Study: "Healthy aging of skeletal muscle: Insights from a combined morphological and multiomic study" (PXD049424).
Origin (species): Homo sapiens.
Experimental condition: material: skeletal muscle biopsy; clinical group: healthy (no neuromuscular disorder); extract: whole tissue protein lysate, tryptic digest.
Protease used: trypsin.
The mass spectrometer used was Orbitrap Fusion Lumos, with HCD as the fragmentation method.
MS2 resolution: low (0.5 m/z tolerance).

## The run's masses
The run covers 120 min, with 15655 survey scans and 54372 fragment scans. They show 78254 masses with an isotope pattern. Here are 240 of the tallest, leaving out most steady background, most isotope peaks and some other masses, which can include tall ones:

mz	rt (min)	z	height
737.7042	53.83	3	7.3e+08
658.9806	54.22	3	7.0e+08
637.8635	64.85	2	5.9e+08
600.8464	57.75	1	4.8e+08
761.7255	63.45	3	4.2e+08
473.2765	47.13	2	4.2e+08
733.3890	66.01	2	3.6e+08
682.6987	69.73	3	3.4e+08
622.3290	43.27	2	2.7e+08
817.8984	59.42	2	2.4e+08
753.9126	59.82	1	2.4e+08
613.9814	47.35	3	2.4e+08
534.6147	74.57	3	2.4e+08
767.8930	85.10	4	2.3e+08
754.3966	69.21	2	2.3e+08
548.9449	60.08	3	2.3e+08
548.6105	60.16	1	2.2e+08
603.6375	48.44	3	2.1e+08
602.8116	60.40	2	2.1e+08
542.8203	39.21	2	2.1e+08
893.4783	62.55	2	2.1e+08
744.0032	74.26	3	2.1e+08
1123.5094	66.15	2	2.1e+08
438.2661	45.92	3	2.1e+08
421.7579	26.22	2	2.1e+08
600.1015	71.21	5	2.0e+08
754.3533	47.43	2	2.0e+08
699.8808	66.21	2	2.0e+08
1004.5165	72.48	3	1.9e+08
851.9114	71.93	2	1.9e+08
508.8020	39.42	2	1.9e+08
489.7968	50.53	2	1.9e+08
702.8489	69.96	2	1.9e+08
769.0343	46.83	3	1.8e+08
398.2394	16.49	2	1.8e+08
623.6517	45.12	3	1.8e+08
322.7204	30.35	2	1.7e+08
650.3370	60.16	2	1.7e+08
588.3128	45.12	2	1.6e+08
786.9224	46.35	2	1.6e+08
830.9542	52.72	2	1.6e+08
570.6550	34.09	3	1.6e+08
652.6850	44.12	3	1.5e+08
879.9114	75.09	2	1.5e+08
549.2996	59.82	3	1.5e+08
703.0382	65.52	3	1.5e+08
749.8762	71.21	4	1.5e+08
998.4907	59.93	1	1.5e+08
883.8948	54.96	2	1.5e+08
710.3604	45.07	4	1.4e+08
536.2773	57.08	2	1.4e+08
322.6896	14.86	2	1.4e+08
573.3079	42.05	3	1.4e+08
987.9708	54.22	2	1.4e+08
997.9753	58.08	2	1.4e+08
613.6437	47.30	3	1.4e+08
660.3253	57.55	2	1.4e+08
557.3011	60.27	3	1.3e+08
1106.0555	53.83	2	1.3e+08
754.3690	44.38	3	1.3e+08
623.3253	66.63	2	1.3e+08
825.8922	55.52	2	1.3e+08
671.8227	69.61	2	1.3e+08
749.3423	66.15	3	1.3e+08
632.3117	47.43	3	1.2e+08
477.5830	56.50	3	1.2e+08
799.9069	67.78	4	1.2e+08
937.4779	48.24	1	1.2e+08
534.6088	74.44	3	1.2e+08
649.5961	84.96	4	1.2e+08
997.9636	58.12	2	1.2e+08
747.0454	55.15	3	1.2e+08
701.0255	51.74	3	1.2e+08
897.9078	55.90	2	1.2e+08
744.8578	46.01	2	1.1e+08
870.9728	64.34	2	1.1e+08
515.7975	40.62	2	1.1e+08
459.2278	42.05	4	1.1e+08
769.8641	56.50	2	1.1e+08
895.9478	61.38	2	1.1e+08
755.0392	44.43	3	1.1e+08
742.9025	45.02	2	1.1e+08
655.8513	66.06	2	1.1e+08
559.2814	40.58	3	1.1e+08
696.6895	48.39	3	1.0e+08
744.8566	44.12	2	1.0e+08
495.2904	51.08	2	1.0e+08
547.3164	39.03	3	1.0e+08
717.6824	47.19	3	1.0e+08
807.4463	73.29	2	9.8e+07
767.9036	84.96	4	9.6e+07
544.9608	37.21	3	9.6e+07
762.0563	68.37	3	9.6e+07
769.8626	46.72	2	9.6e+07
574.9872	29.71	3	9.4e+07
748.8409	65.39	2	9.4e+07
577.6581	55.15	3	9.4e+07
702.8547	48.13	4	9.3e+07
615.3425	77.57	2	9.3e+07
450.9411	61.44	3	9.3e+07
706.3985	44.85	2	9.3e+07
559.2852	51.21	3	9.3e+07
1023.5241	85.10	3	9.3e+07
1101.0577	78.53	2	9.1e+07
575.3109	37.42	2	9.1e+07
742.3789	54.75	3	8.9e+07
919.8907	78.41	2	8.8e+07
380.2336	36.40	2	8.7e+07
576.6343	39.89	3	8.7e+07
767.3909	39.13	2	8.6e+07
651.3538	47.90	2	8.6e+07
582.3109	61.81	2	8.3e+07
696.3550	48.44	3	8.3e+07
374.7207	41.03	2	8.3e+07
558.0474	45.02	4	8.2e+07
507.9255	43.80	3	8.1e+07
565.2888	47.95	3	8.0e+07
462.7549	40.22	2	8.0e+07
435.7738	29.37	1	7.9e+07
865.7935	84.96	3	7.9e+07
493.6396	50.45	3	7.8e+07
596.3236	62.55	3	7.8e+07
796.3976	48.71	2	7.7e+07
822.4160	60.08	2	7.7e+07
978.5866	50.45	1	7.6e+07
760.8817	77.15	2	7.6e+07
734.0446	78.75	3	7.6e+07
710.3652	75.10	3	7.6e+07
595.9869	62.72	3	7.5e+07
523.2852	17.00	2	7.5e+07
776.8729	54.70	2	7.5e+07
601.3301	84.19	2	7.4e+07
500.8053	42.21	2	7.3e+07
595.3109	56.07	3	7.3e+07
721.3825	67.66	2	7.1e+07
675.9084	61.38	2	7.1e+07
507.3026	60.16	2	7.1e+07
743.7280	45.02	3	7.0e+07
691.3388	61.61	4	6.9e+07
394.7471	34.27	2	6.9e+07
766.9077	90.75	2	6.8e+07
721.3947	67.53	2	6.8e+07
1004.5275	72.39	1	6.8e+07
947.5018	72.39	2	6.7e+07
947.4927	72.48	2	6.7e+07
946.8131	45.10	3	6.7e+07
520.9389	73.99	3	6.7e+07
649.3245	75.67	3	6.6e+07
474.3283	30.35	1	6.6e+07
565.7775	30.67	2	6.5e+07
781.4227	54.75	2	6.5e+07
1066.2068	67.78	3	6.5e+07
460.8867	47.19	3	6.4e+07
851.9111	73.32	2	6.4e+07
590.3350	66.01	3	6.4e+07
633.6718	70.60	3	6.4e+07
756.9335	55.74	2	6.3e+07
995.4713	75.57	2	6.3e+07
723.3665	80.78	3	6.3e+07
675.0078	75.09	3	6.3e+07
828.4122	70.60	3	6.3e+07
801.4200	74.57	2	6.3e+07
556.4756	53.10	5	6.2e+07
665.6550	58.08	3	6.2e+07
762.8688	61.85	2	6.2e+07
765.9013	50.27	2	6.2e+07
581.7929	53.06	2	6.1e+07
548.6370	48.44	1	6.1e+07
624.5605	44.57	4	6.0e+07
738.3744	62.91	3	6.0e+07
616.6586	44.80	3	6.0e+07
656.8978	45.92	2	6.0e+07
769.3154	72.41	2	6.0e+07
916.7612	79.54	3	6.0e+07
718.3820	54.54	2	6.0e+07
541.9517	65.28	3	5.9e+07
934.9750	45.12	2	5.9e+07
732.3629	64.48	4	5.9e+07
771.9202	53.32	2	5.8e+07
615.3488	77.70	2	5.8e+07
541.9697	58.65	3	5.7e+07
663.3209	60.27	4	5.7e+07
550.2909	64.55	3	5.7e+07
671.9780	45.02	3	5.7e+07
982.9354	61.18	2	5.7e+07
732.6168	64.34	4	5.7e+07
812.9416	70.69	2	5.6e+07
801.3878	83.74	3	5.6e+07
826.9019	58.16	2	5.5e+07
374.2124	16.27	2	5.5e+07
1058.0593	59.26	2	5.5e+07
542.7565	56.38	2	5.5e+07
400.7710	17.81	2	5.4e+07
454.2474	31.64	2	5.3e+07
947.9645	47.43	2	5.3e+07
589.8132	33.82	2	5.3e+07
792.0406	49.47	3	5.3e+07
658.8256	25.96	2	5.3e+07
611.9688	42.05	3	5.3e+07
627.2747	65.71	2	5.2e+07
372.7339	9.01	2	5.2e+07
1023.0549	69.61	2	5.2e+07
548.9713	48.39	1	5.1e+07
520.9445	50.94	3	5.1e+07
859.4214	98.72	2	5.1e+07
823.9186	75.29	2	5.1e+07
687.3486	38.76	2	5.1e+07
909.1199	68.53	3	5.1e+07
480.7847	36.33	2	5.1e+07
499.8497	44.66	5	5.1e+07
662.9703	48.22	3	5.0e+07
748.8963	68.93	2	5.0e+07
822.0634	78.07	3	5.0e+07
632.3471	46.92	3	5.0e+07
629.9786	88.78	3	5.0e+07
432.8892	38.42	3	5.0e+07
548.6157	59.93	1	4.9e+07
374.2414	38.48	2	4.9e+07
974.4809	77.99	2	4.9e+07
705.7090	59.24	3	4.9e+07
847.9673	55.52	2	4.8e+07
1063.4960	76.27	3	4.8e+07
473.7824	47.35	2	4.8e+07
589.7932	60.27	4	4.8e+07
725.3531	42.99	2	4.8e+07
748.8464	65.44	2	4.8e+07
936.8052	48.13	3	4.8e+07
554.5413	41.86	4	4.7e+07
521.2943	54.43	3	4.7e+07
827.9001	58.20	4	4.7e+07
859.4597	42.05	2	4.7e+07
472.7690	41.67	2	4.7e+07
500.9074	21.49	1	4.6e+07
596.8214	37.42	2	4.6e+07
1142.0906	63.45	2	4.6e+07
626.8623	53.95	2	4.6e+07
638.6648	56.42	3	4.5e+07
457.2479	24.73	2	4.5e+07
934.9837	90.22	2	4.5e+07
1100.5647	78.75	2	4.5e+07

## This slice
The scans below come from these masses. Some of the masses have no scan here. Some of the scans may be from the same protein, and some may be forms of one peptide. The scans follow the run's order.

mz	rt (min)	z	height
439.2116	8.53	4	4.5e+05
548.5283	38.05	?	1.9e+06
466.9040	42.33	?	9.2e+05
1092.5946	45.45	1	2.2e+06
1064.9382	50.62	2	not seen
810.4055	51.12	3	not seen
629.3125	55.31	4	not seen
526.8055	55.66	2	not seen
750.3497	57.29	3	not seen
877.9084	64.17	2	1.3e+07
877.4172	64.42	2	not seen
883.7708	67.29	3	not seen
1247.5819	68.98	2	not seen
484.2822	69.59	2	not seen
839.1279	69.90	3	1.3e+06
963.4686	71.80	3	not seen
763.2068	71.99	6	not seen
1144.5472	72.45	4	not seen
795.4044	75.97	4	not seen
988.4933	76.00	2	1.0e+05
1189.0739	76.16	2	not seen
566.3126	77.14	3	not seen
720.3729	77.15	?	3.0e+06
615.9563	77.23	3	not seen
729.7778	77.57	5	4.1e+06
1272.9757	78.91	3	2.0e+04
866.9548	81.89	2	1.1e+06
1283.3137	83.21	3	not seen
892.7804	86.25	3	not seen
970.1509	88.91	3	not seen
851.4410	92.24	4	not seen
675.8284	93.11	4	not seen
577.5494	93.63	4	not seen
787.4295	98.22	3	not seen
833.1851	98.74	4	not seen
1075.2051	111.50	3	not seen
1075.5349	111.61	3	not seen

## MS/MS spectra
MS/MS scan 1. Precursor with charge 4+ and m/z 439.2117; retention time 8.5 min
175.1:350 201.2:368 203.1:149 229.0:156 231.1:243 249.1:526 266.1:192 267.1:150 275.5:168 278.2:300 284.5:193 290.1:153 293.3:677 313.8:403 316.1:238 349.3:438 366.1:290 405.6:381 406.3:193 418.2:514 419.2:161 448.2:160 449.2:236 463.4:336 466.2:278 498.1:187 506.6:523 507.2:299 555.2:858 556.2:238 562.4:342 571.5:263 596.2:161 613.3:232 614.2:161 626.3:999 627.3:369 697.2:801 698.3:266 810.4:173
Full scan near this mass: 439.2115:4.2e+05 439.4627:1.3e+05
Peak identities: 175.1: y1 +R, 290.1: y2 +D, 418.2: y3 +Q, 555.2: y4 +H, 278.2: y4++, 626.3: y5 +A, 313.8: y5++, 697.2: y6 +A, 349.3: y6++, 810.4: y7 +L, 405.6: y7++, 463.4: y8++ +D, 506.6: y9++ +S, 571.5: y10++ +E, 266.1: b2 +KH, 466.2: b4 +EA, 613.3: b5 +F, 249.1: b2-NH3, 448.2: b4-H2O, 449.2: b4-NH3, 596.2: b5-NH3, 419.2: y3 iso1, 556.2: y4 iso1, 627.3: y5 iso1, 698.3: y6 iso1
Suggested sequence: KHEAFESDLAAHQDR - 0.99

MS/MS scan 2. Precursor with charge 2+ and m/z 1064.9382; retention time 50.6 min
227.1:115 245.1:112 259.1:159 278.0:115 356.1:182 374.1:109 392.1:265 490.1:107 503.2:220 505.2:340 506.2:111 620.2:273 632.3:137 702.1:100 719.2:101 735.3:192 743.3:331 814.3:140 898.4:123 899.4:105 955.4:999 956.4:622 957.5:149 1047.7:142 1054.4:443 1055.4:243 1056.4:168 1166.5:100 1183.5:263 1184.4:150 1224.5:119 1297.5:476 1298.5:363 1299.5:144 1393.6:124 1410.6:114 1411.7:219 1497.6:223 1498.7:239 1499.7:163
Peak identities: 278.0: y2 +CR, 392.1: y4 +GG, 505.2: y5 +I, 620.2: y6 +D, 735.3: y7 +D, 898.4: y8 +Y, 955.4: y9 +G, 1054.4: y10 +V, 1183.5: y11 +E, 1297.5: y12 +N, 1410.6: y13 +L, 1497.6: y14 +S, 245.1: b2 +ED, 374.1: b3 +E, 503.2: b4 +E, 632.3: b5 +E, 719.2: b6 +S, 1166.5: y11-NH3, 1393.6: y13-NH3, 227.1: b2-H2O, 356.1: b3-H2O, 702.1: b6-NH3, 814.3: b7-H2O, 506.2: y5 iso1, 956.4: y9 iso1, 1055.4: y10 iso1, 1184.4: y11 iso1, 1298.5: y12 iso1, 1498.7: y14 iso1
Suggested sequence: EDEEESLNEVGYDDIGGCR - 0.99

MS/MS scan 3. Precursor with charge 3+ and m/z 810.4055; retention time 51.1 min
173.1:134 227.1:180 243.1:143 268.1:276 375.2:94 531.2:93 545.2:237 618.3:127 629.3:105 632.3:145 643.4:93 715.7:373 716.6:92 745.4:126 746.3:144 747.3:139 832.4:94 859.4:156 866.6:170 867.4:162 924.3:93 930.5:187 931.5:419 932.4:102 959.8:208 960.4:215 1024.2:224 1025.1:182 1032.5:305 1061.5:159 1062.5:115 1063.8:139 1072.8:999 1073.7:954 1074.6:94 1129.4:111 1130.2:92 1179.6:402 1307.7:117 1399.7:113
Peak identities: 375.2: y3 +VEK, 618.3: y5 +NE, 746.3: y6 +Q, 859.4: y7 +I, 930.5: y8 +A, 1061.5: y9 +M, 531.2: y9++, 866.6: y15++, 924.3: y16++ +D, 959.8: y17++ +A, 1024.2: y18++ +E, 1072.8: y19++ +P, 715.7: y19+++, 1129.4: y20++ +L, 1179.6: y21++ +T, 173.1: b2 +AT, 268.1: b3-H2O, 1062.5: y9 iso1
Suggested sequence: ATLPEADGERQSIMAIQNEVEK - 0.99

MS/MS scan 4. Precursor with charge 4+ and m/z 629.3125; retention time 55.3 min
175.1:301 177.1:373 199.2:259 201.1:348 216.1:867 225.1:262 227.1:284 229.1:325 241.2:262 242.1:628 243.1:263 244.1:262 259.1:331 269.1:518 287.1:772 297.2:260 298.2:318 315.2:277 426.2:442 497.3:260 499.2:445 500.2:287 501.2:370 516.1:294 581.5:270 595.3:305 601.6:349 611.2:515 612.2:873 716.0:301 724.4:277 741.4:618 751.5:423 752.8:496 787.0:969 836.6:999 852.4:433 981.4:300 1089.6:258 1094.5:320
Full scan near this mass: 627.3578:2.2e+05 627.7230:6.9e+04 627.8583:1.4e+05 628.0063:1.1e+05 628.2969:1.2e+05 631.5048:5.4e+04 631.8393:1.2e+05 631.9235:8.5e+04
Peak identities: 175.1: y1 +R, 595.3: y4 +EYK, 298.2: y4++, 724.4: y5 +E, 852.4: y6 +Q, 981.4: y7 +E, 1094.5: y8 +L, 716.0: y16+++, 242.1: b2 +LQ, 225.1: b2-NH3, 499.2: b4-H2O
Suggested sequence: LQQFFNQHMFVLEQEEYKR - 0.90

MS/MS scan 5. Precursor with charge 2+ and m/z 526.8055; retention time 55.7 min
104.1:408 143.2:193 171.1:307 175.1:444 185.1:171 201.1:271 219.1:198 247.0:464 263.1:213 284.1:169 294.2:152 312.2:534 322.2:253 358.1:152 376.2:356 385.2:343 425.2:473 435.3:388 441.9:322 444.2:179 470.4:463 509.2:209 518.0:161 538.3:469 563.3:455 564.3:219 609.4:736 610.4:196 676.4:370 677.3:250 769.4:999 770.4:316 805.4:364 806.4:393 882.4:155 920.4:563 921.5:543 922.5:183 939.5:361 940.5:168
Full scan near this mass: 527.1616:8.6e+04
Peak identities: 175.1: y1 +R, 312.2: y2 +H, 425.2: y3 +I, 538.3: y4 +L, 609.4: y5 +A, 769.4: y6 +C(cam), 385.2: y6++, 882.4: y7 +L, 441.9: y7++, 939.5: y8 +G, 470.4: y8++, 171.1: b2 +LG, 284.1: b3 +L, 444.2: b4 +C(cam), 294.2: y2-H2O, 143.2: a2, 518.0: prec-H2O++, 770.4: y6 iso1, 940.5: y8 iso1
Suggested sequence: LGLC(cam)ALIHR - 0.99

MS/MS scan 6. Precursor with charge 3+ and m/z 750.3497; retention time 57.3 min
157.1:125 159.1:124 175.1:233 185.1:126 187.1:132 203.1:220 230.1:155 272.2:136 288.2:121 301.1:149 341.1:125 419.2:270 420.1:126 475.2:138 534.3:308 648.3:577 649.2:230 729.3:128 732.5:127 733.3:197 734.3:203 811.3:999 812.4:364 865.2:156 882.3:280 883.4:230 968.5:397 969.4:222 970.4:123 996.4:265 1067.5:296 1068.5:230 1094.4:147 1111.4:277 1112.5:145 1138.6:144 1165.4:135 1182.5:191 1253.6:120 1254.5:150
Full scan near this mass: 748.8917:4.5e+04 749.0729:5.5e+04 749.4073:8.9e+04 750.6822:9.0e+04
Peak identities: 175.1: y1 +R, 288.2: y2 +L, 419.2: y3 +M, 534.3: y4 +D, 648.3: y5 +N, 811.3: y6 +Y, 882.3: y7 +A, 996.4: y8 +N, 1111.4: y9 +D, 1182.5: y10 +A, 203.1: b2 +SD, 734.3: b7, 968.5: b9 +YA, 1067.5: b10 +V, 1138.6: b11 +A, 1253.6: b12 +D, 157.1: y1-H2O, 1094.4: y9-NH3, 1165.4: y10-NH3, 649.2: y5 iso1, 812.4: y6 iso1, 969.4: b9 iso1, 1068.5: b10 iso1, 1112.5: y9 iso1
Suggested sequence: SDSPPHIYAVADNAYNDMLR - 0.99

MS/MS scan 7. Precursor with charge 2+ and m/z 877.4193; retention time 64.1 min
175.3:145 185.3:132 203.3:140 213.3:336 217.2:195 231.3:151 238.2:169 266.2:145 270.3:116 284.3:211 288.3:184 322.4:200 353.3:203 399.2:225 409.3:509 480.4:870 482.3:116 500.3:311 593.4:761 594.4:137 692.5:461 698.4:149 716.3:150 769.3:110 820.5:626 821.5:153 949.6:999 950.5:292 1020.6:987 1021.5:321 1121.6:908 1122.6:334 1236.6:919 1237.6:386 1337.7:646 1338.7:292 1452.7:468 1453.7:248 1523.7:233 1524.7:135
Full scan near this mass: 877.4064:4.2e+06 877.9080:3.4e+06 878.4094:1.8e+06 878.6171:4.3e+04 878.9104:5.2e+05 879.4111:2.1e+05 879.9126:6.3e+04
Peak identities: 175.3: y1 +R, 322.4: y2 +F, 409.3: y3 +S, 480.4: y4 +A, 593.4: y5 +I, 692.5: y6 +V, 820.5: y7 +Q, 949.6: y8 +E, 1020.6: y9 +A, 1121.6: y10 +T, 1236.6: y11 +D, 1337.7: y12 +T, 1452.7: y13 +D, 1523.7: y14 +A, 231.3: b2 +ET, 213.3: b2-H2O, 284.3: b3-H2O, 399.2: b4-H2O, 500.3: b5-H2O, 716.3: b7-H2O, 203.3: a2, 594.4: y5 iso1, 821.5: y7 iso1, 950.5: y8 iso1, 1021.5: y9 iso1, 1122.6: y10 iso1, 1237.6: y11 iso1, 1338.7: y12 iso1, 1453.7: y13 iso1, 1524.7: y14 iso1
Suggested sequence: ETADTDTAEQVIASFR - 0.99

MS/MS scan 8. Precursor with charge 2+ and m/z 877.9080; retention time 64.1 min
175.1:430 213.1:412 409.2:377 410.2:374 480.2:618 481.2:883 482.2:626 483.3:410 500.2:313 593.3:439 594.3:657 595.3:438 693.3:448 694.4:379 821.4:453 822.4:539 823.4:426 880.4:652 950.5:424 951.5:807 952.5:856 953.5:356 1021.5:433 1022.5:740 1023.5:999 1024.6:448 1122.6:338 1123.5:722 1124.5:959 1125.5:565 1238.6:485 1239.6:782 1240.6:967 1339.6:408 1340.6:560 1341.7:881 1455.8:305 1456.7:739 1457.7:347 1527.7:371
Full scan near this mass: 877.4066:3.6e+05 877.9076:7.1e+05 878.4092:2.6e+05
Against scan 7, this peptide measures about 0.98 Da heavier. Shared peaks include that scan's y1, y3, y4 and y5.
Peak identities: 175.1: y1 +R, 409.2: y3 +SF, 480.2: y4 +A, 593.3: y5 +I, 821.4: y7 +Q(deam)V, 950.5: y8 +E, 1021.5: y9 +A, 1122.6: y10 +T, 213.1: b2-H2O, 500.2: b5-H2O
Suggested sequence: ETADTDTAEQ(deam)VIASFR - 0.80; another sequence or form - 0.20

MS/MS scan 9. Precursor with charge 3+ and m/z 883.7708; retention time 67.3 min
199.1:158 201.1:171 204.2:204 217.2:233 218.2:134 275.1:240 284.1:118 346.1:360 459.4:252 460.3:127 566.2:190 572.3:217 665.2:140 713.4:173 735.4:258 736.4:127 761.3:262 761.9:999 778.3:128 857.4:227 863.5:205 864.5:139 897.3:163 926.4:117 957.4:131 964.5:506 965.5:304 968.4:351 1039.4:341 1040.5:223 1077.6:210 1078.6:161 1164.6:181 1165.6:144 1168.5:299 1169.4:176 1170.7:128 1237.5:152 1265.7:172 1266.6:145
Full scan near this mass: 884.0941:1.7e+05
Peak identities: 204.2: y2 +GK, 275.1: y3 +A, 346.1: y4 +A, 459.4: y5 +L, 572.3: y6 +L, 735.4: y7 +Y, 863.5: y8 +Q, 964.5: y9 +T, 1077.6: y10 +L, 1164.6: y11 +S, 1265.7: y12 +T, 566.2: b5, 284.1: b5++, 897.3: b8 +TTE, 968.4: b9 +A, 1168.5: b11 +AE, 1237.5: b12-H2O, 201.1: a2, 1039.4: b10 or b19++, 736.4: y7 iso1, 864.5: y8 iso1, 965.5: y9 iso1, 1078.6: y10 iso1, 1165.6: y11 iso1, 1169.4: b11 iso1, 1266.6: y12 iso1
Suggested sequence: LDEAHTTEAAESETSLTQYLLAAGK - 0.99

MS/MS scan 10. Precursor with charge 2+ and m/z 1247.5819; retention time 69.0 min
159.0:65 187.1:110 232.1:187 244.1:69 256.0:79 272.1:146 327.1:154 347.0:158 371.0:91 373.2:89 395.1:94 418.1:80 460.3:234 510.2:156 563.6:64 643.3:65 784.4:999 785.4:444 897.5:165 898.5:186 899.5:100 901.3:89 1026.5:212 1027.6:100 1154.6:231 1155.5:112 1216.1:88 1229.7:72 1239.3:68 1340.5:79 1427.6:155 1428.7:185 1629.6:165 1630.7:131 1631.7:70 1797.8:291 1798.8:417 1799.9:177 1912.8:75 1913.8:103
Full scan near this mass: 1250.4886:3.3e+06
Peak identities: 272.1: y2 +PR, 373.2: y3 +T, 460.3: y4 +S, 784.4: y7 +PNL, 897.5: y8 +L, 1026.5: y9 +E, 1154.6: y10 +Q, 1340.5: y11 +W, 1427.6: y12 +S, 1629.6: y14 +SD, 1797.8: y16 +PA, 1912.8: y17 +D, 187.1: b2 +SV, 347.0: b3 +C(cam), 418.1: b4 +A, 785.4: y7 iso1, 1027.6: y9 iso1, 1155.5: y10 iso1, 1630.7: y14 iso1, 1913.8: y17 iso1
Suggested sequence: SVC(cam)AYDPASDSWQELPNLSTPR selected as M+1 - 0.98

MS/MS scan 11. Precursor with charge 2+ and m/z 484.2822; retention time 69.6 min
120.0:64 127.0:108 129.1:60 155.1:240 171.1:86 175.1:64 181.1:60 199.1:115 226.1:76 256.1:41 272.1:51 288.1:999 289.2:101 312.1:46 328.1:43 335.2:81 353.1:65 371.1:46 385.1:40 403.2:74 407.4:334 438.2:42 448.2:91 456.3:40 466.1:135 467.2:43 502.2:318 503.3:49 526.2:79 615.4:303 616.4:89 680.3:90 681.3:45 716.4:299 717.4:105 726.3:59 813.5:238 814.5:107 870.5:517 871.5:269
Peak identities: 175.1: y1 +R, 288.1: y2 +L, 403.2: y3 +D, 502.2: y4 +V, 615.4: y5 +I, 716.4: y6 +T, 813.5: y7 +P, 407.4: y7++, 870.5: y8 +G, 155.1: b2 +PG, 353.1: b4 +PT, 466.1: b5 +I, 680.3: b7 +VD, 385.1: y3-H2O, 335.2: b4-H2O, 448.2: b5-H2O, 127.0: a2, 438.2: a5, 467.2: b5 iso1, 503.3: y4 iso1, 616.4: y5 iso1, 681.3: b7 iso1, 717.4: y6 iso1, 814.5: y7 iso1, 871.5: y8 iso1
Suggested sequence: PGPTIVDLR - 0.99

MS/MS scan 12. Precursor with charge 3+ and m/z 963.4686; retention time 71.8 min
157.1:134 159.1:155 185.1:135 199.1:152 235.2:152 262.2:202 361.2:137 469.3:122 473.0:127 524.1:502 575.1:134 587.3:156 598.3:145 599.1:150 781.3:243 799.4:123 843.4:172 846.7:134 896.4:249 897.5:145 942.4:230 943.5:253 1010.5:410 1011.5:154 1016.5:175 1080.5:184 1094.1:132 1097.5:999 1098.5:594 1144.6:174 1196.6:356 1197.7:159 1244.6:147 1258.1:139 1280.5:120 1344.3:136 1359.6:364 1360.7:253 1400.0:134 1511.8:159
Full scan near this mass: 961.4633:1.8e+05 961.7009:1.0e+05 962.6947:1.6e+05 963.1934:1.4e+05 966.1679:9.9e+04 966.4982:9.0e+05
Peak identities: 262.2: y2 +SR, 361.2: y3 +V, 524.1: y4 +Y, 781.3: y7 +SGI, 896.4: y8 +D, 1010.5: y9 +N, 1097.5: y10 +S, 1196.6: y11 +V, 1359.6: y12 +Y, 469.3: b6, 235.2: b6++, 843.4: b9 +FNI, 942.4: b10 +V, 846.7: b17++, 157.1: y1-H2O, 1080.5: y10-NH3, 799.4: y14-H2O++, 598.3: b7-H2O, 897.5: y8 iso1, 1011.5: y9 iso1, 1098.5: y10 iso1, 1197.7: y11 iso1, 1360.7: y12 iso1
Suggested sequence: GPSGLGFNIVGGTDQQYVSNDSGIYVSR selected as M+1 - 0.90

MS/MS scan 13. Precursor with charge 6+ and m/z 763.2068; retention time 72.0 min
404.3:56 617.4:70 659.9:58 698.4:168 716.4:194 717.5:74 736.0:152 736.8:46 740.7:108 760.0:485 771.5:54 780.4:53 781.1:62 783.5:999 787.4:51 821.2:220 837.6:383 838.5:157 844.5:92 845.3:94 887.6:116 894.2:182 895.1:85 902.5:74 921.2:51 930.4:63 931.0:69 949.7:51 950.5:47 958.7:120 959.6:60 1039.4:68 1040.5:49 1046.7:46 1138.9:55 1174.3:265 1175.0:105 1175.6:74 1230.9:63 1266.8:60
Peak identities: 404.3: y3 +NDR, 617.4: y5 +NV, 716.4: y6 +V, 787.4: y7 +A, 902.5: y8 +D, 780.4: y13++, 837.6: y14++ +N, 894.2: y15++ +L, 958.7: y16++ +E, 1046.7: b18++, 1138.9: b20++ +IA, 1174.3: b21++ +A, 783.5: b21+++, 1230.9: b22++ +I, 821.2: b22+++, 844.5: b23+++ +A, 698.4: y6-H2O, 717.5: y6 iso1
Suggested sequence: KHEAFESDLAAHQDRVEQIAAIAQELNELDYHDAVNVNDR - 0.90

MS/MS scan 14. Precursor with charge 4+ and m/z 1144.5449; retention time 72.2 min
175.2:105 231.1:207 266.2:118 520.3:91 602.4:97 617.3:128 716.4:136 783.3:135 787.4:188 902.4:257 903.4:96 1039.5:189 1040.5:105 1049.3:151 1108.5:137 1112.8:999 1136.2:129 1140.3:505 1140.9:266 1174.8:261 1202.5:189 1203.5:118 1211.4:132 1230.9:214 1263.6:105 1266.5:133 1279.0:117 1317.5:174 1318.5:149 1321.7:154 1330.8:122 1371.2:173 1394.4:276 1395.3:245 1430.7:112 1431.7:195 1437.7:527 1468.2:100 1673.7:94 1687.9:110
Peak identities: 175.2: y1 +R, 617.3: y5, 716.4: y6 +V, 787.4: y7 +A, 902.4: y8 +D, 1039.5: y9 +H, 1202.5: y10 +Y, 1317.5: y11 +D, 1430.7: y12 +L, 1673.7: y14 +NE, 1371.2: y24++, 1211.4: y32+++, 1394.4: y37+++, 1437.7: y38+++ +E, 266.2: b2 +KH, 1174.8: b21++, 1230.9: b22++ +I, 1266.5: b23++ +A, 1330.8: b24++ +Q, 1049.3: b28+++, 1263.6: b33+++, 520.3: y9++ or b9-H2O++, 1321.7: b24-H2O++ or y35+++, 1140.3: prec-H2O++++, 903.4: y8 iso1, 1203.5: y10 iso1, 1318.5: y11 iso1
Suggested sequence: KHEAFESDLAAHQDRVEQ(deam)IAAIAQELNELDYHDAVNVNDR - 0.35; KHEAFESDLAAHQ(deam)DRVEQIAAIAQELNELDYHDAVNVNDR - 0.30; KHEAFESDLAAHQDR(cit)VEQIAAIAQELNELDYHDAVNVNDR - 0.15; another sequence or form - 0.20

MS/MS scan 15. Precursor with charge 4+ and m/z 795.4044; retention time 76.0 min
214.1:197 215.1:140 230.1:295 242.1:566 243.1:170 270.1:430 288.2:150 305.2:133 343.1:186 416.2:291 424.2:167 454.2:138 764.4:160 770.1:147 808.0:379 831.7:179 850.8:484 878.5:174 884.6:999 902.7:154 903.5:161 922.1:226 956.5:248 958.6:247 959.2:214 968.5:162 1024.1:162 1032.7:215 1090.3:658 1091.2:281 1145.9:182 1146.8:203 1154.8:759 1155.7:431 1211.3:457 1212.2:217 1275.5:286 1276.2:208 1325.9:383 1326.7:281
Peak identities: 424.2: y3 +NYK, 764.4: y6 +NII, 968.5: y15++, 1032.7: y16++ +Q, 1090.3: y17++ +D, 1154.8: y18++ +E, 770.1: y18+++, 1211.3: y19++ +L, 808.0: y19+++, 831.7: y20+++ +A, 1275.5: y21++ +G, 850.8: y21+++, 1325.9: y22++ +T, 922.1: y23+++ +I, 288.2: b3 +SSI, 416.2: b4 +Q, 270.1: b3-H2O, 884.6: y22+++ or y7-NH3
Suggested sequence: SSIQITGALEDQMNQLKQYEHNIINYK - 0.99

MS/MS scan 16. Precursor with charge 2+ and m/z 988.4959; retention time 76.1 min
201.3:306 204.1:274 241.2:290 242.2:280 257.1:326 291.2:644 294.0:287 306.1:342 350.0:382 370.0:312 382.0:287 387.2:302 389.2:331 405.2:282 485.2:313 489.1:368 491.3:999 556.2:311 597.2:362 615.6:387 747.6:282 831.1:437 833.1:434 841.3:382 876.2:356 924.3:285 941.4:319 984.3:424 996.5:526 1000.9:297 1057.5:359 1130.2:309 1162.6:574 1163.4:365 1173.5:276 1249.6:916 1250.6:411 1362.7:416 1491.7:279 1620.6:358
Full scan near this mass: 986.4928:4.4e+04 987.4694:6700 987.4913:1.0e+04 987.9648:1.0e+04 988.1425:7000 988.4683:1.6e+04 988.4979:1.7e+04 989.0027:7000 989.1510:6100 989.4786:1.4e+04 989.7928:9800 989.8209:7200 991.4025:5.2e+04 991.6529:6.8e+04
Peak identities: 204.1: y2 +GK, 291.2: y3 +S, 491.3: y5 +SL, 1162.6: y11, 1249.6: y12 +S, 1362.7: y13 +I, 1491.7: y14 +E, 1620.6: y15 +E, 485.2: b4, 387.2: y4-NH3, 597.2: b5-NH3, 1250.6: y12 iso1
Suggested sequence: NLQEEISDLTDQVSLSGK - 0.99

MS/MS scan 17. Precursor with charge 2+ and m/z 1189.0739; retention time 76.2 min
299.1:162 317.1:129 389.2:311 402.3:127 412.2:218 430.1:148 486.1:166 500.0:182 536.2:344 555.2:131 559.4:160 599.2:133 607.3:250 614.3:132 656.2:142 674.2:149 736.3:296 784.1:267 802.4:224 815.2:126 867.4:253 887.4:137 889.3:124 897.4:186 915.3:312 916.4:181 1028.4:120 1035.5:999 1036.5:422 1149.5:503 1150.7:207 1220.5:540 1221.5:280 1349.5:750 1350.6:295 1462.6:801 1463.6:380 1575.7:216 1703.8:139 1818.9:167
Peak identities: 389.2: y4, 536.2: y5 +F, 607.3: y6 +A, 736.3: y7 +E, 867.4: y8 +M, 1035.5: y10 +PA, 1149.5: y11 +N, 1220.5: y12 +A, 1349.5: y13 +E, 1462.6: y14 +I, 1575.7: y15 +I, 1703.8: y16 +Q, 1818.9: y17 +D, 317.1: b4, 430.1: b5 +L, 559.4: b6 +E, 674.2: b7 +D, 802.4: b8 +Q, 915.3: b9 +I, 1028.4: b10 +I, 299.1: b4-H2O, 412.2: b5-H2O, 656.2: b7-H2O, 897.4: b9-H2O, 402.3: a5, 887.4: a9, 916.4: b9 iso1, 1036.5: y10 iso1, 1150.7: y11 iso1, 1221.5: y12 iso1, 1350.6: y13 iso1, 1463.6: y14 iso1
Suggested sequence: TGGTLEDQIIEANPAMEAFGNAK - 0.99

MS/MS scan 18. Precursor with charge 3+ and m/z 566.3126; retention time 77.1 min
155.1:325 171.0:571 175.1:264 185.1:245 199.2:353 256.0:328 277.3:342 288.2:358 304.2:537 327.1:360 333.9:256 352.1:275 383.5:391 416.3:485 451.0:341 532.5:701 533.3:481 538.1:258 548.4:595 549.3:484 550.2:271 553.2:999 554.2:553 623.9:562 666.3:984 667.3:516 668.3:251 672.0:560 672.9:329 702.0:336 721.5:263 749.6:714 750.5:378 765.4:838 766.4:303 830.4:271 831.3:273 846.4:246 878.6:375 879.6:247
Peak identities: 175.1: y1 +R, 288.2: y2 +L, 416.3: y3 +Q, 553.2: y4 +H, 666.3: y5 +L, 333.9: y5++, 765.4: y6 +V, 878.6: y7 +L, 672.0: y11++, 721.5: y12++ +V, 199.2: b2 +TP, 256.0: b3 +G, 171.0: a2, 667.3: y5 iso1, 766.4: y6 iso1, 879.6: y7 iso1
Suggested sequence: TPGVMDAFLVLHQLR - 0.99

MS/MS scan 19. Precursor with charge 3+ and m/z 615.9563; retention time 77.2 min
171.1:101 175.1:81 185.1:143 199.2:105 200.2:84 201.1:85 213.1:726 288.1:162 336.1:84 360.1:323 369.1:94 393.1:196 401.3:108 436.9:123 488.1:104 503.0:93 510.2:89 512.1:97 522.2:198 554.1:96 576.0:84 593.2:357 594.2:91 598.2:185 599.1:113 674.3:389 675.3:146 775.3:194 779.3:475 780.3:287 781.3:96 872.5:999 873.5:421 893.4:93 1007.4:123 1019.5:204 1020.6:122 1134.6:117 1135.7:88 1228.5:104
Peak identities: 175.1: y1 +R, 393.1: y3 +FA, 522.2: y4 +E, 593.2: y5 +A, 779.3: y7 +GE, 1007.4: y9 +DL, 288.1: b3 +ACL, 401.3: b4 +I, 201.1: b4++, 488.1: b5 +S, 594.2: y5 iso1, 780.3: y7 iso1
Suggested sequence: ACLISMGYDLGEAEFAR - 0.99

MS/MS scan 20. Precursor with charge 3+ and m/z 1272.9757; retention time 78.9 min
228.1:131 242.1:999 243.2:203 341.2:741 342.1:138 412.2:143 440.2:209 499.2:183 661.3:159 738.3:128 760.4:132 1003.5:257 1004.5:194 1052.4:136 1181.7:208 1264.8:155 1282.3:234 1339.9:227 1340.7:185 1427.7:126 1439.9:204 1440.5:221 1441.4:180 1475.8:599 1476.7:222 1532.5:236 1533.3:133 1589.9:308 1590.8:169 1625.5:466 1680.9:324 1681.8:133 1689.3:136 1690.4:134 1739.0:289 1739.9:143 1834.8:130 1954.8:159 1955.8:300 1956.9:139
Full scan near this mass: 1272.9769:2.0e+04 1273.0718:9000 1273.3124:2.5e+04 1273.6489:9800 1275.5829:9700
Peak identities: 661.3: y6, 760.4: y7 +V, 1003.5: y10 +GGE, 1955.8: y18, 1181.7: y22++, 1339.9: y25++ +DSD, 1440.5: y27++ +SI, 1475.8: y28++ +A, 1532.5: y29++ +I, 1589.9: y30++ +D, 1625.5: y31++ +A, 1689.3: y32++ +Q, 1739.0: y33++ +V, 242.1: b2 +LQ, 341.2: b3 +V, 440.2: b4 +V, 412.2: a4, 1004.5: y10 iso1, 1956.9: y18 iso1
Suggested sequence: LQVVQADIASIDSDAVVHPTN(deam)TDFYIGGEVGNTLEK - 0.30; LQVVQADIASIDSDAVVHPTNTDFYIGGEVGNTLEK selected as M+1 - 0.10; another sequence or form - 0.60

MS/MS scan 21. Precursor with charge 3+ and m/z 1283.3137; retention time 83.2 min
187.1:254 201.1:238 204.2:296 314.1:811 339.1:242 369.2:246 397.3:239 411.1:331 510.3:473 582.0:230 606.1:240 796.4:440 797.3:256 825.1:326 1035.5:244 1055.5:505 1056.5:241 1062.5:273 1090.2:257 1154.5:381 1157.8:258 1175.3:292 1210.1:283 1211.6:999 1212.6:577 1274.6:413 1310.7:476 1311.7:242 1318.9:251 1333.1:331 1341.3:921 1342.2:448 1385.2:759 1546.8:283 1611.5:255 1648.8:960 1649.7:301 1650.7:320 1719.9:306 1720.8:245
Peak identities: 369.2: y3 +HGR, 796.4: y8, 1055.5: y11 +STA, 1154.5: y12 +V, 1211.6: y13 +G, 1310.7: y14 +V, 1648.8: y17 +PLQ, 825.1: y17++, 1719.9: y18 +A, 1341.3: y27++, 1385.2: y28++ +S, 314.1: b3 +VDV, 1318.9: b24++, 510.3: b5-H2O, 1062.5: b9-NH3, 187.1: a2, 797.3: y8 iso1, 1056.5: y11 iso1, 1212.6: y13 iso1, 1311.7: y14 iso1, 1649.7: y17 iso1, 1720.8: y18 iso1
Suggested sequence: VDVLTVEC(cam)YSPATGQWSYAAPLQVGVSTAGVSALHGR selected as M+1 - 0.80; VDVLTVEC(cam)YSPATGQ(deam)WSYAAPLQVGVSTAGVSALHGR - 0.10

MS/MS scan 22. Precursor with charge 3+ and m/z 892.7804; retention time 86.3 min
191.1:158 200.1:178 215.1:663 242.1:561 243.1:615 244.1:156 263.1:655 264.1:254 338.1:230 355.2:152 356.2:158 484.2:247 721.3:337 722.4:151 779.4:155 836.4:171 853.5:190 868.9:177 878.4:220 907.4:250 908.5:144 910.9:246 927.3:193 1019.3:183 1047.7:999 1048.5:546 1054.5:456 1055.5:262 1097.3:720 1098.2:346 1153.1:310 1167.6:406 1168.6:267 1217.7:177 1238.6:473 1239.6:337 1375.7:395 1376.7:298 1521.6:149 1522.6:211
Peak identities: 721.3: y7, 836.4: y8 +D, 907.4: y9 +A, 1054.5: y10 +F, 1167.6: y11 +L, 1238.6: y12 +A, 1375.7: y13 +H, 853.5: y16++ +AQM, 910.9: y17++ +D, 1019.3: y19++ +SE, 1047.7: y20++ +G, 1097.3: y21++ +V, 1217.7: y23++ +LQ, 243.1: b2 +EI, 356.2: b3 +L, 484.2: b4 +Q, 338.1: b3-H2O, 215.1: a2, 722.4: y7 iso1, 908.5: y9 iso1, 1055.5: y10 iso1, 1168.6: y11 iso1, 1239.6: y12 iso1, 1376.7: y13 iso1
Suggested sequence: EILQVGSEDAQMHALFADSFAALGR - 0.90

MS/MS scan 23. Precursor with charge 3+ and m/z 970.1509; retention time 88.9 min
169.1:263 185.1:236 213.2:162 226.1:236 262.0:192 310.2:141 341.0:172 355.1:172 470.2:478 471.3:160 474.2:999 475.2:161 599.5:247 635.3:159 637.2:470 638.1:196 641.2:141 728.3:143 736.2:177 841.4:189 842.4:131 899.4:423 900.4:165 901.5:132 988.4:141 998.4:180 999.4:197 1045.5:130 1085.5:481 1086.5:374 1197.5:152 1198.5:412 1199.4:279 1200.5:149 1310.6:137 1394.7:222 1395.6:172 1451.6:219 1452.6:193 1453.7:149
Peak identities: 262.0: y2 +DK, 474.2: y4 +PD, 637.2: y5 +Y, 736.2: y6 +V, 899.4: y7 +Y, 998.4: y8 +V, 1085.5: y9 +S, 1198.5: y10 +L, 1394.7: y12 +PV, 1451.6: y13 +G, 213.2: b2 +DP, 341.0: b3 +Q, 470.2: b4 +E, 1197.5: b10, 599.5: b10++, 1310.6: b11 +I, 185.1: a2, 471.3: b4 iso1, 475.2: y4 iso1, 638.1: y5 iso1, 900.4: y7 iso1, 1086.5: y9 iso1, 1199.4: y10 iso1, 1395.6: y12 iso1, 1452.6: y13 iso1
Suggested sequence: DPQEPIMKEEIFGPVLSVYVYPDDK - 0.99

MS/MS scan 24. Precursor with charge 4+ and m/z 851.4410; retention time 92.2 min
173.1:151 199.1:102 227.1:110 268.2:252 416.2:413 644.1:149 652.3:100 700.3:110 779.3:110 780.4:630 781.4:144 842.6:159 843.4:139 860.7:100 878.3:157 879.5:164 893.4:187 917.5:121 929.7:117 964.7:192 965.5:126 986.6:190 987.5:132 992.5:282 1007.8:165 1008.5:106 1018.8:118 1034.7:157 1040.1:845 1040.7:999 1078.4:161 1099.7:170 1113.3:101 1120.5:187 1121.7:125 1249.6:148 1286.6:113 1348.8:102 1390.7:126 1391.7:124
Compared with scan 3, this peptide measures about 973.54 Da heavier. Shared peaks include that scan's b2. Moved by the same mass, divided by the ion's charge: scan 3's y3 to 1348.8 (y11 here), y19+++ to 1040.1 (y27+++ here).
Peak identities: 652.3: y5, 780.4: y6 +Q, 893.4: y7 +I, 992.5: y8 +V, 1120.5: y9 +K, 1249.6: y10 +E, 1348.8: y11 +V, 860.7: y14++ +QNE, 964.7: y25+++, 1007.8: y26+++ +E, 1040.1: y27+++ +P, 173.1: b2 +AT, 842.6: b16++, 268.2: b3-H2O, 781.4: y6 iso1, 1121.7: y9 iso1
Suggested sequence: ATLPEADGERQSIMAIQNEVEKVIQSYNIR - 0.90

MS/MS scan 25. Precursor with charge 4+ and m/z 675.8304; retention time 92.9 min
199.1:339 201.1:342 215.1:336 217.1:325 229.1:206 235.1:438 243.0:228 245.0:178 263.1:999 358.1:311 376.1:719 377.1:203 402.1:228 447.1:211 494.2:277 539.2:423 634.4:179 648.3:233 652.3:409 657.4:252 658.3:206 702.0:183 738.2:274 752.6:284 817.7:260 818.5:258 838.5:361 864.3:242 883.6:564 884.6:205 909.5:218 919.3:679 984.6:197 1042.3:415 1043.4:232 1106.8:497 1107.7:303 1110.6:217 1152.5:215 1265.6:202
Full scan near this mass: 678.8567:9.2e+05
Peak identities: 402.1: y3 +NLR, 539.2: y4 +H, 652.3: y5 +L, 838.5: y7 +SV, 909.5: y8 +A, 1152.5: y10 +NE, 1265.6: y11 +L, 702.0: y12++ +H, 752.6: y13++ +T, 817.7: y14++ +M, 883.6: y15++ +M, 919.3: y16++ +A, 984.6: y17++ +M, 1042.3: y18++ +D, 1106.8: y19++ +E, 738.2: y19+++, 263.1: b2 +FD, 376.1: b3 +L, 864.3: b7, 634.4: y5-H2O, 358.1: b3-H2O, 235.1: a2, 245.0: b2-H2O or b4++, 377.1: b3 iso1
Suggested sequence: FDLLEDMAMMTHLNEASVLHNLR - 0.99

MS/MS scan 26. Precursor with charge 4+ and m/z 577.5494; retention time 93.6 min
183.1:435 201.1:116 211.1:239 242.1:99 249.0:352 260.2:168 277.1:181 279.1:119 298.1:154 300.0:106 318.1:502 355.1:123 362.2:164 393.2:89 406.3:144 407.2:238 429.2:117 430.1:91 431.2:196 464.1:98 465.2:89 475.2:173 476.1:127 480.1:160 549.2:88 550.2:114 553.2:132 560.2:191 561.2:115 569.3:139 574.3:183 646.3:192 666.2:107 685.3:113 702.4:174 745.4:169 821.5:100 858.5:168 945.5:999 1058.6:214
Peak identities: none
Suggested sequence: not identified

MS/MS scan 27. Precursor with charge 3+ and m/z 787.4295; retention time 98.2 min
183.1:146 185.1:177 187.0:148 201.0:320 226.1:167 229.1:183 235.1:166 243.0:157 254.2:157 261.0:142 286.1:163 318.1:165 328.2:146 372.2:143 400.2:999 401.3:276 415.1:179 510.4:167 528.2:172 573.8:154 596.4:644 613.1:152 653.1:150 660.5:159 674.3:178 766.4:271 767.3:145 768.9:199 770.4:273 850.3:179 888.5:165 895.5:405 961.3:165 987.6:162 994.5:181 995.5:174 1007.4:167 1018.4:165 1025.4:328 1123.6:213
Peak identities: 400.2: y4, 201.0: y4++, 596.4: y6 +PV, 766.4: y8 +GL, 895.5: y9 +E, 994.5: y10 +V, 1123.6: y11 +E, 770.4: y15++, 1025.4: b9, 229.1: y2-NH3, 286.1: y3-NH3, 1007.4: b9-H2O, 235.1: a2, 401.3: y4 iso1, 767.3: y8 iso1
Suggested sequence: VYENTTLGFIVEVEGLPVPGVK - 0.90

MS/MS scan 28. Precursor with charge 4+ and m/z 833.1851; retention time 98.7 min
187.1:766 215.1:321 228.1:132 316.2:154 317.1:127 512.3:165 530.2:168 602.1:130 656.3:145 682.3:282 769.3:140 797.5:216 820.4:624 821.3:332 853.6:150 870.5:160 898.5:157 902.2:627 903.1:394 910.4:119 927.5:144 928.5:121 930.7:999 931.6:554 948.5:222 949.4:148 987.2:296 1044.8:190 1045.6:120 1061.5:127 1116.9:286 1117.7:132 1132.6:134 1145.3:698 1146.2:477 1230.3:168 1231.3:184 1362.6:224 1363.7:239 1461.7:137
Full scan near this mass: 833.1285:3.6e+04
Peak identities: 820.4: y8, 948.5: y9 +K, 1061.5: y10 +L, 1132.6: y11 +A, 1362.6: y13 +TE, 682.3: y13++, 1461.7: y14 +V, 853.6: y16++ +LM, 902.2: y17++ +P, 930.7: y18++ +G, 987.2: y19++ +L, 1044.8: y20++ +D, 1116.9: y22++ +GS, 1145.3: y23++ +G, 1230.3: y25++ +GI, 215.1: b2 +TI, 316.2: b3 +T, 530.2: b5 +DV, 512.3: b5-H2O, 910.4: b9-H2O, 187.1: a2, 821.3: y8 iso1, 949.4: y9 iso1, 1363.7: y13 iso1
Suggested sequence: TITDVIN(deam)IGIGGSDLGPLMVTEALKPYSSGGPR - 0.80; TITDVINIGIGGSDLGPLMVTEALKPYSSGGPR selected as M+1 - 0.10; another sequence or form - 0.10

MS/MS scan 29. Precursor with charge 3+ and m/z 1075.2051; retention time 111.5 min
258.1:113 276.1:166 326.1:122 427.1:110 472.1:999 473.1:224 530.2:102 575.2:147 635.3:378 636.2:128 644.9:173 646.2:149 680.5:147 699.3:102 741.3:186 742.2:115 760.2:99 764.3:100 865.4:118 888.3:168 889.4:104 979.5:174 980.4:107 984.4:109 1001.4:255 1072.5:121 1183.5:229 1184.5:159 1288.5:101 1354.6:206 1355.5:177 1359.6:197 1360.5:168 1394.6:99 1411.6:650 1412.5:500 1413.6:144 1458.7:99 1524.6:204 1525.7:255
Peak identities: 276.1: y2 +EK, 472.1: y4 +PV, 635.3: y5 +Y, 764.3: y6 +E, 865.4: y7 +T, 979.5: y8 +N, 1183.5: y10 +GF, 1354.6: y12 +GN, 1411.6: y13 +G, 1524.6: y14 +L, 575.2: b6, 646.2: b7 +A, 760.2: b8 +N, 888.3: b9 +Q, 1001.4: b10 +L, 1072.5: b11 +A, 1288.5: b13 +TD, 644.9: b13++, 1359.6: b14 +A, 680.5: b14++, 258.1: y2-H2O, 1394.6: y13-NH3, 984.4: b10-NH3, 1458.7: b15 or y28-H2O++, 473.1: y4 iso1, 636.2: y5 iso1, 889.4: b9 iso1, 980.4: y8 iso1, 1184.5: y10 iso1, 1355.5: y12 iso1, 1360.5: b14 iso1, 1412.5: y13 iso1
Suggested sequence: AFAGDIANQLATDAVQILGGNGFNTEYPVEK - 0.99

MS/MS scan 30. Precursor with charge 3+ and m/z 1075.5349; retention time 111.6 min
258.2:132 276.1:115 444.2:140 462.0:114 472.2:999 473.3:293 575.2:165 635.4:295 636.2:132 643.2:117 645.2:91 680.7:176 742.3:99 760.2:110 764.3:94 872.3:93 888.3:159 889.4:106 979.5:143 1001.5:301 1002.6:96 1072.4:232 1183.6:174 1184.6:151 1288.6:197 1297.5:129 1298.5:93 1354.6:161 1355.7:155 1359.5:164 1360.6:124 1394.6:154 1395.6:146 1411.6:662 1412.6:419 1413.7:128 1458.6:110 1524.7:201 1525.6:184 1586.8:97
Peak identities: 276.1: y2 +EK, 472.2: y4 +PV, 635.4: y5 +Y, 764.3: y6 +E, 979.5: y8 +NT, 1183.6: y10 +GF, 1297.5: y11 +N, 1354.6: y12 +G, 1411.6: y13 +G, 1524.7: y14 +L, 462.0: b5, 575.2: b6 +I, 760.2: b8 +AN, 888.3: b9 +Q, 1001.5: b10 +L, 1072.4: b11 +A, 1288.6: b13 +TD, 1359.5: b14 +A, 1458.6: b15 +V, 1586.8: b16 +Q, 258.2: y2-H2O, 1394.6: y13-NH3, 444.2: b5-H2O, 742.3: b8-H2O, 473.3: y4 iso1, 636.2: y5 iso1, 889.4: b9 iso1, 1002.6: b10 iso1, 1184.6: y10 iso1, 1298.5: y11 iso1, 1355.7: y12 iso1, 1360.6: b14 iso1, 1395.6: y13-NH3 iso1, 1412.6: y13 iso1, 1525.6: y14 iso1
Suggested sequence: AFAGDIANQLATDAVQILGGNGFNTEYPVEK selected as M+1 - 0.50; AFAGDIANQLATDAVQILGGN(deam)GFNTEYPVEK - 0.40

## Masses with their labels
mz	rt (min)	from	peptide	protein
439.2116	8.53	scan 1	KHEAFESDLAAHQDR	ACTN2 (or a close relative)
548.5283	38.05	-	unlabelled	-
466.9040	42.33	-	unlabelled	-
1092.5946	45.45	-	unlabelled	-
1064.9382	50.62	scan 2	EDEEESLNEVGYDDIGGCR	VCP
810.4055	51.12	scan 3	ATLPEADGERQSIMAIQNEVEK	ACTN2
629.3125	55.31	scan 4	LQQFFNQHMFVLEQEEYKR	MYH7B
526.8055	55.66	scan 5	LGLC(cam)ALIHR	ACTN2
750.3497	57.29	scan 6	SDSPPHIYAVADNAYNDMLR	MYH7B
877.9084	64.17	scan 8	ETADTDTAEQ(deam)VIASFR (uncertain)	ACTN2, if the peptide is right
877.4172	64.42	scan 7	ETADTDTAEQVIASFR	ACTN2
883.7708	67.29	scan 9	LDEAHTTEAAESETSLTQYLLAAGK	TTN
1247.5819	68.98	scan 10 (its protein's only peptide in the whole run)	SVC(cam)AYDPASDSWQELPNLSTPR selected as M+1	KLHL31 (rests on one peptide)
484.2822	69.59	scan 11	PGPTIVDLR	HSPB3
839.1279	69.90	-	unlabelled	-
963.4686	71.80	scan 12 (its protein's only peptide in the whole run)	GPSGLGFNIVGGTDQQYVSNDSGIYVSR selected as M+1	SYNJ2BP (rests on one peptide)
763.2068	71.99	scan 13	KHEAFESDLAAHQDRVEQIAAIAQELNELDYHDAVNVNDR	ACTN2
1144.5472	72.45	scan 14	KHEAFESDLAAHQDRVEQ(deam)IAAIAQELNELDYHDAVNVNDR (only a guess)	ACTN2, if the peptide is right
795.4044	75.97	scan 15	SSIQITGALEDQMNQLKQYEHNIINYK	ACTN2
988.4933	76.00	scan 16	NLQEEISDLTDQVSLSGK	MYH7B
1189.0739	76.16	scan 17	TGGTLEDQIIEANPAMEAFGNAK	MYH7B
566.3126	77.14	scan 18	TPGVMDAFLVLHQLR	MYH7B
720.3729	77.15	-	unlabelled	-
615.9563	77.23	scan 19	ACLISMGYDLGEAEFAR	ACTN2
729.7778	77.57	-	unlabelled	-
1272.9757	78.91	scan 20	LQVVQADIASIDSDAVVHPTN(deam)TDFYIGGEVGNTLEK (only a guess)	MACROH2A1, if the peptide is right
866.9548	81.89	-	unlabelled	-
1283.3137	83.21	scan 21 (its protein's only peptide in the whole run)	VDVLTVEC(cam)YSPATGQWSYAAPLQVGVSTAGVSALHGR selected as M+1 (uncertain)	KLHL31 (rests on one peptide)
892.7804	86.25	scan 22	EILQVGSEDAQMHALFADSFAALGR	SESN1 (or a close relative)
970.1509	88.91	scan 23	DPQEPIMKEEIFGPVLSVYVYPDDK	ALDH4A1
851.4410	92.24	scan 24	ATLPEADGERQSIMAIQNEVEKVIQSYNIR	ACTN2
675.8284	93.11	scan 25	FDLLEDMAMMTHLNEASVLHNLR	MYH7B
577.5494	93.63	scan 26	unlabelled	-
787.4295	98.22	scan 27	VYENTTLGFIVEVEGLPVPGVK	TTN
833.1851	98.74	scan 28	TITDVIN(deam)IGIGGSDLGPLMVTEALKPYSSGGPR (modification uncertain)	GPI
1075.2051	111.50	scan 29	AFAGDIANQLATDAVQILGGNGFNTEYPVEK	ACADM
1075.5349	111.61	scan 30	AFAGDIANQLATDAVQILGGNGFNTEYPVEK selected as M+1 (modification uncertain)	ACADM

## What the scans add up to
- Scans 1, 3, 5, 7, 13, 15, 19 and 24: 8 peptides of Alpha-actinin-2 (ACTN2, P35609). These scans cover residues 184-192, 443-482, 563-592, 663-689, 780-796 and 821-836 of its 894 residues. 1 of the peptides could also come from a close relative. Scans 8 and 14 may belong here too.
- Scans 4, 6, 16, 17, 18 and 25: 6 peptides of Myosin-7B (MYH7B, A7E2Y1). These scans cover residues 125-147, 189-208, 257-279, 530-548, 729-743 and 1553-1570 of its 1983 residues.
- Scans 9 and 27: 2 peptides of Isoform 6 of Titin (TTN, Q8WZ42-6). These scans cover residues 4890-4914 and 5194-5215 of its 5604 residues.
- Scans 10 and 21: 2 peptides of Kelch-like protein 31 (KLHL31, Q9H511). These scans cover residues 482-503 and 530-566 of its 634 residues.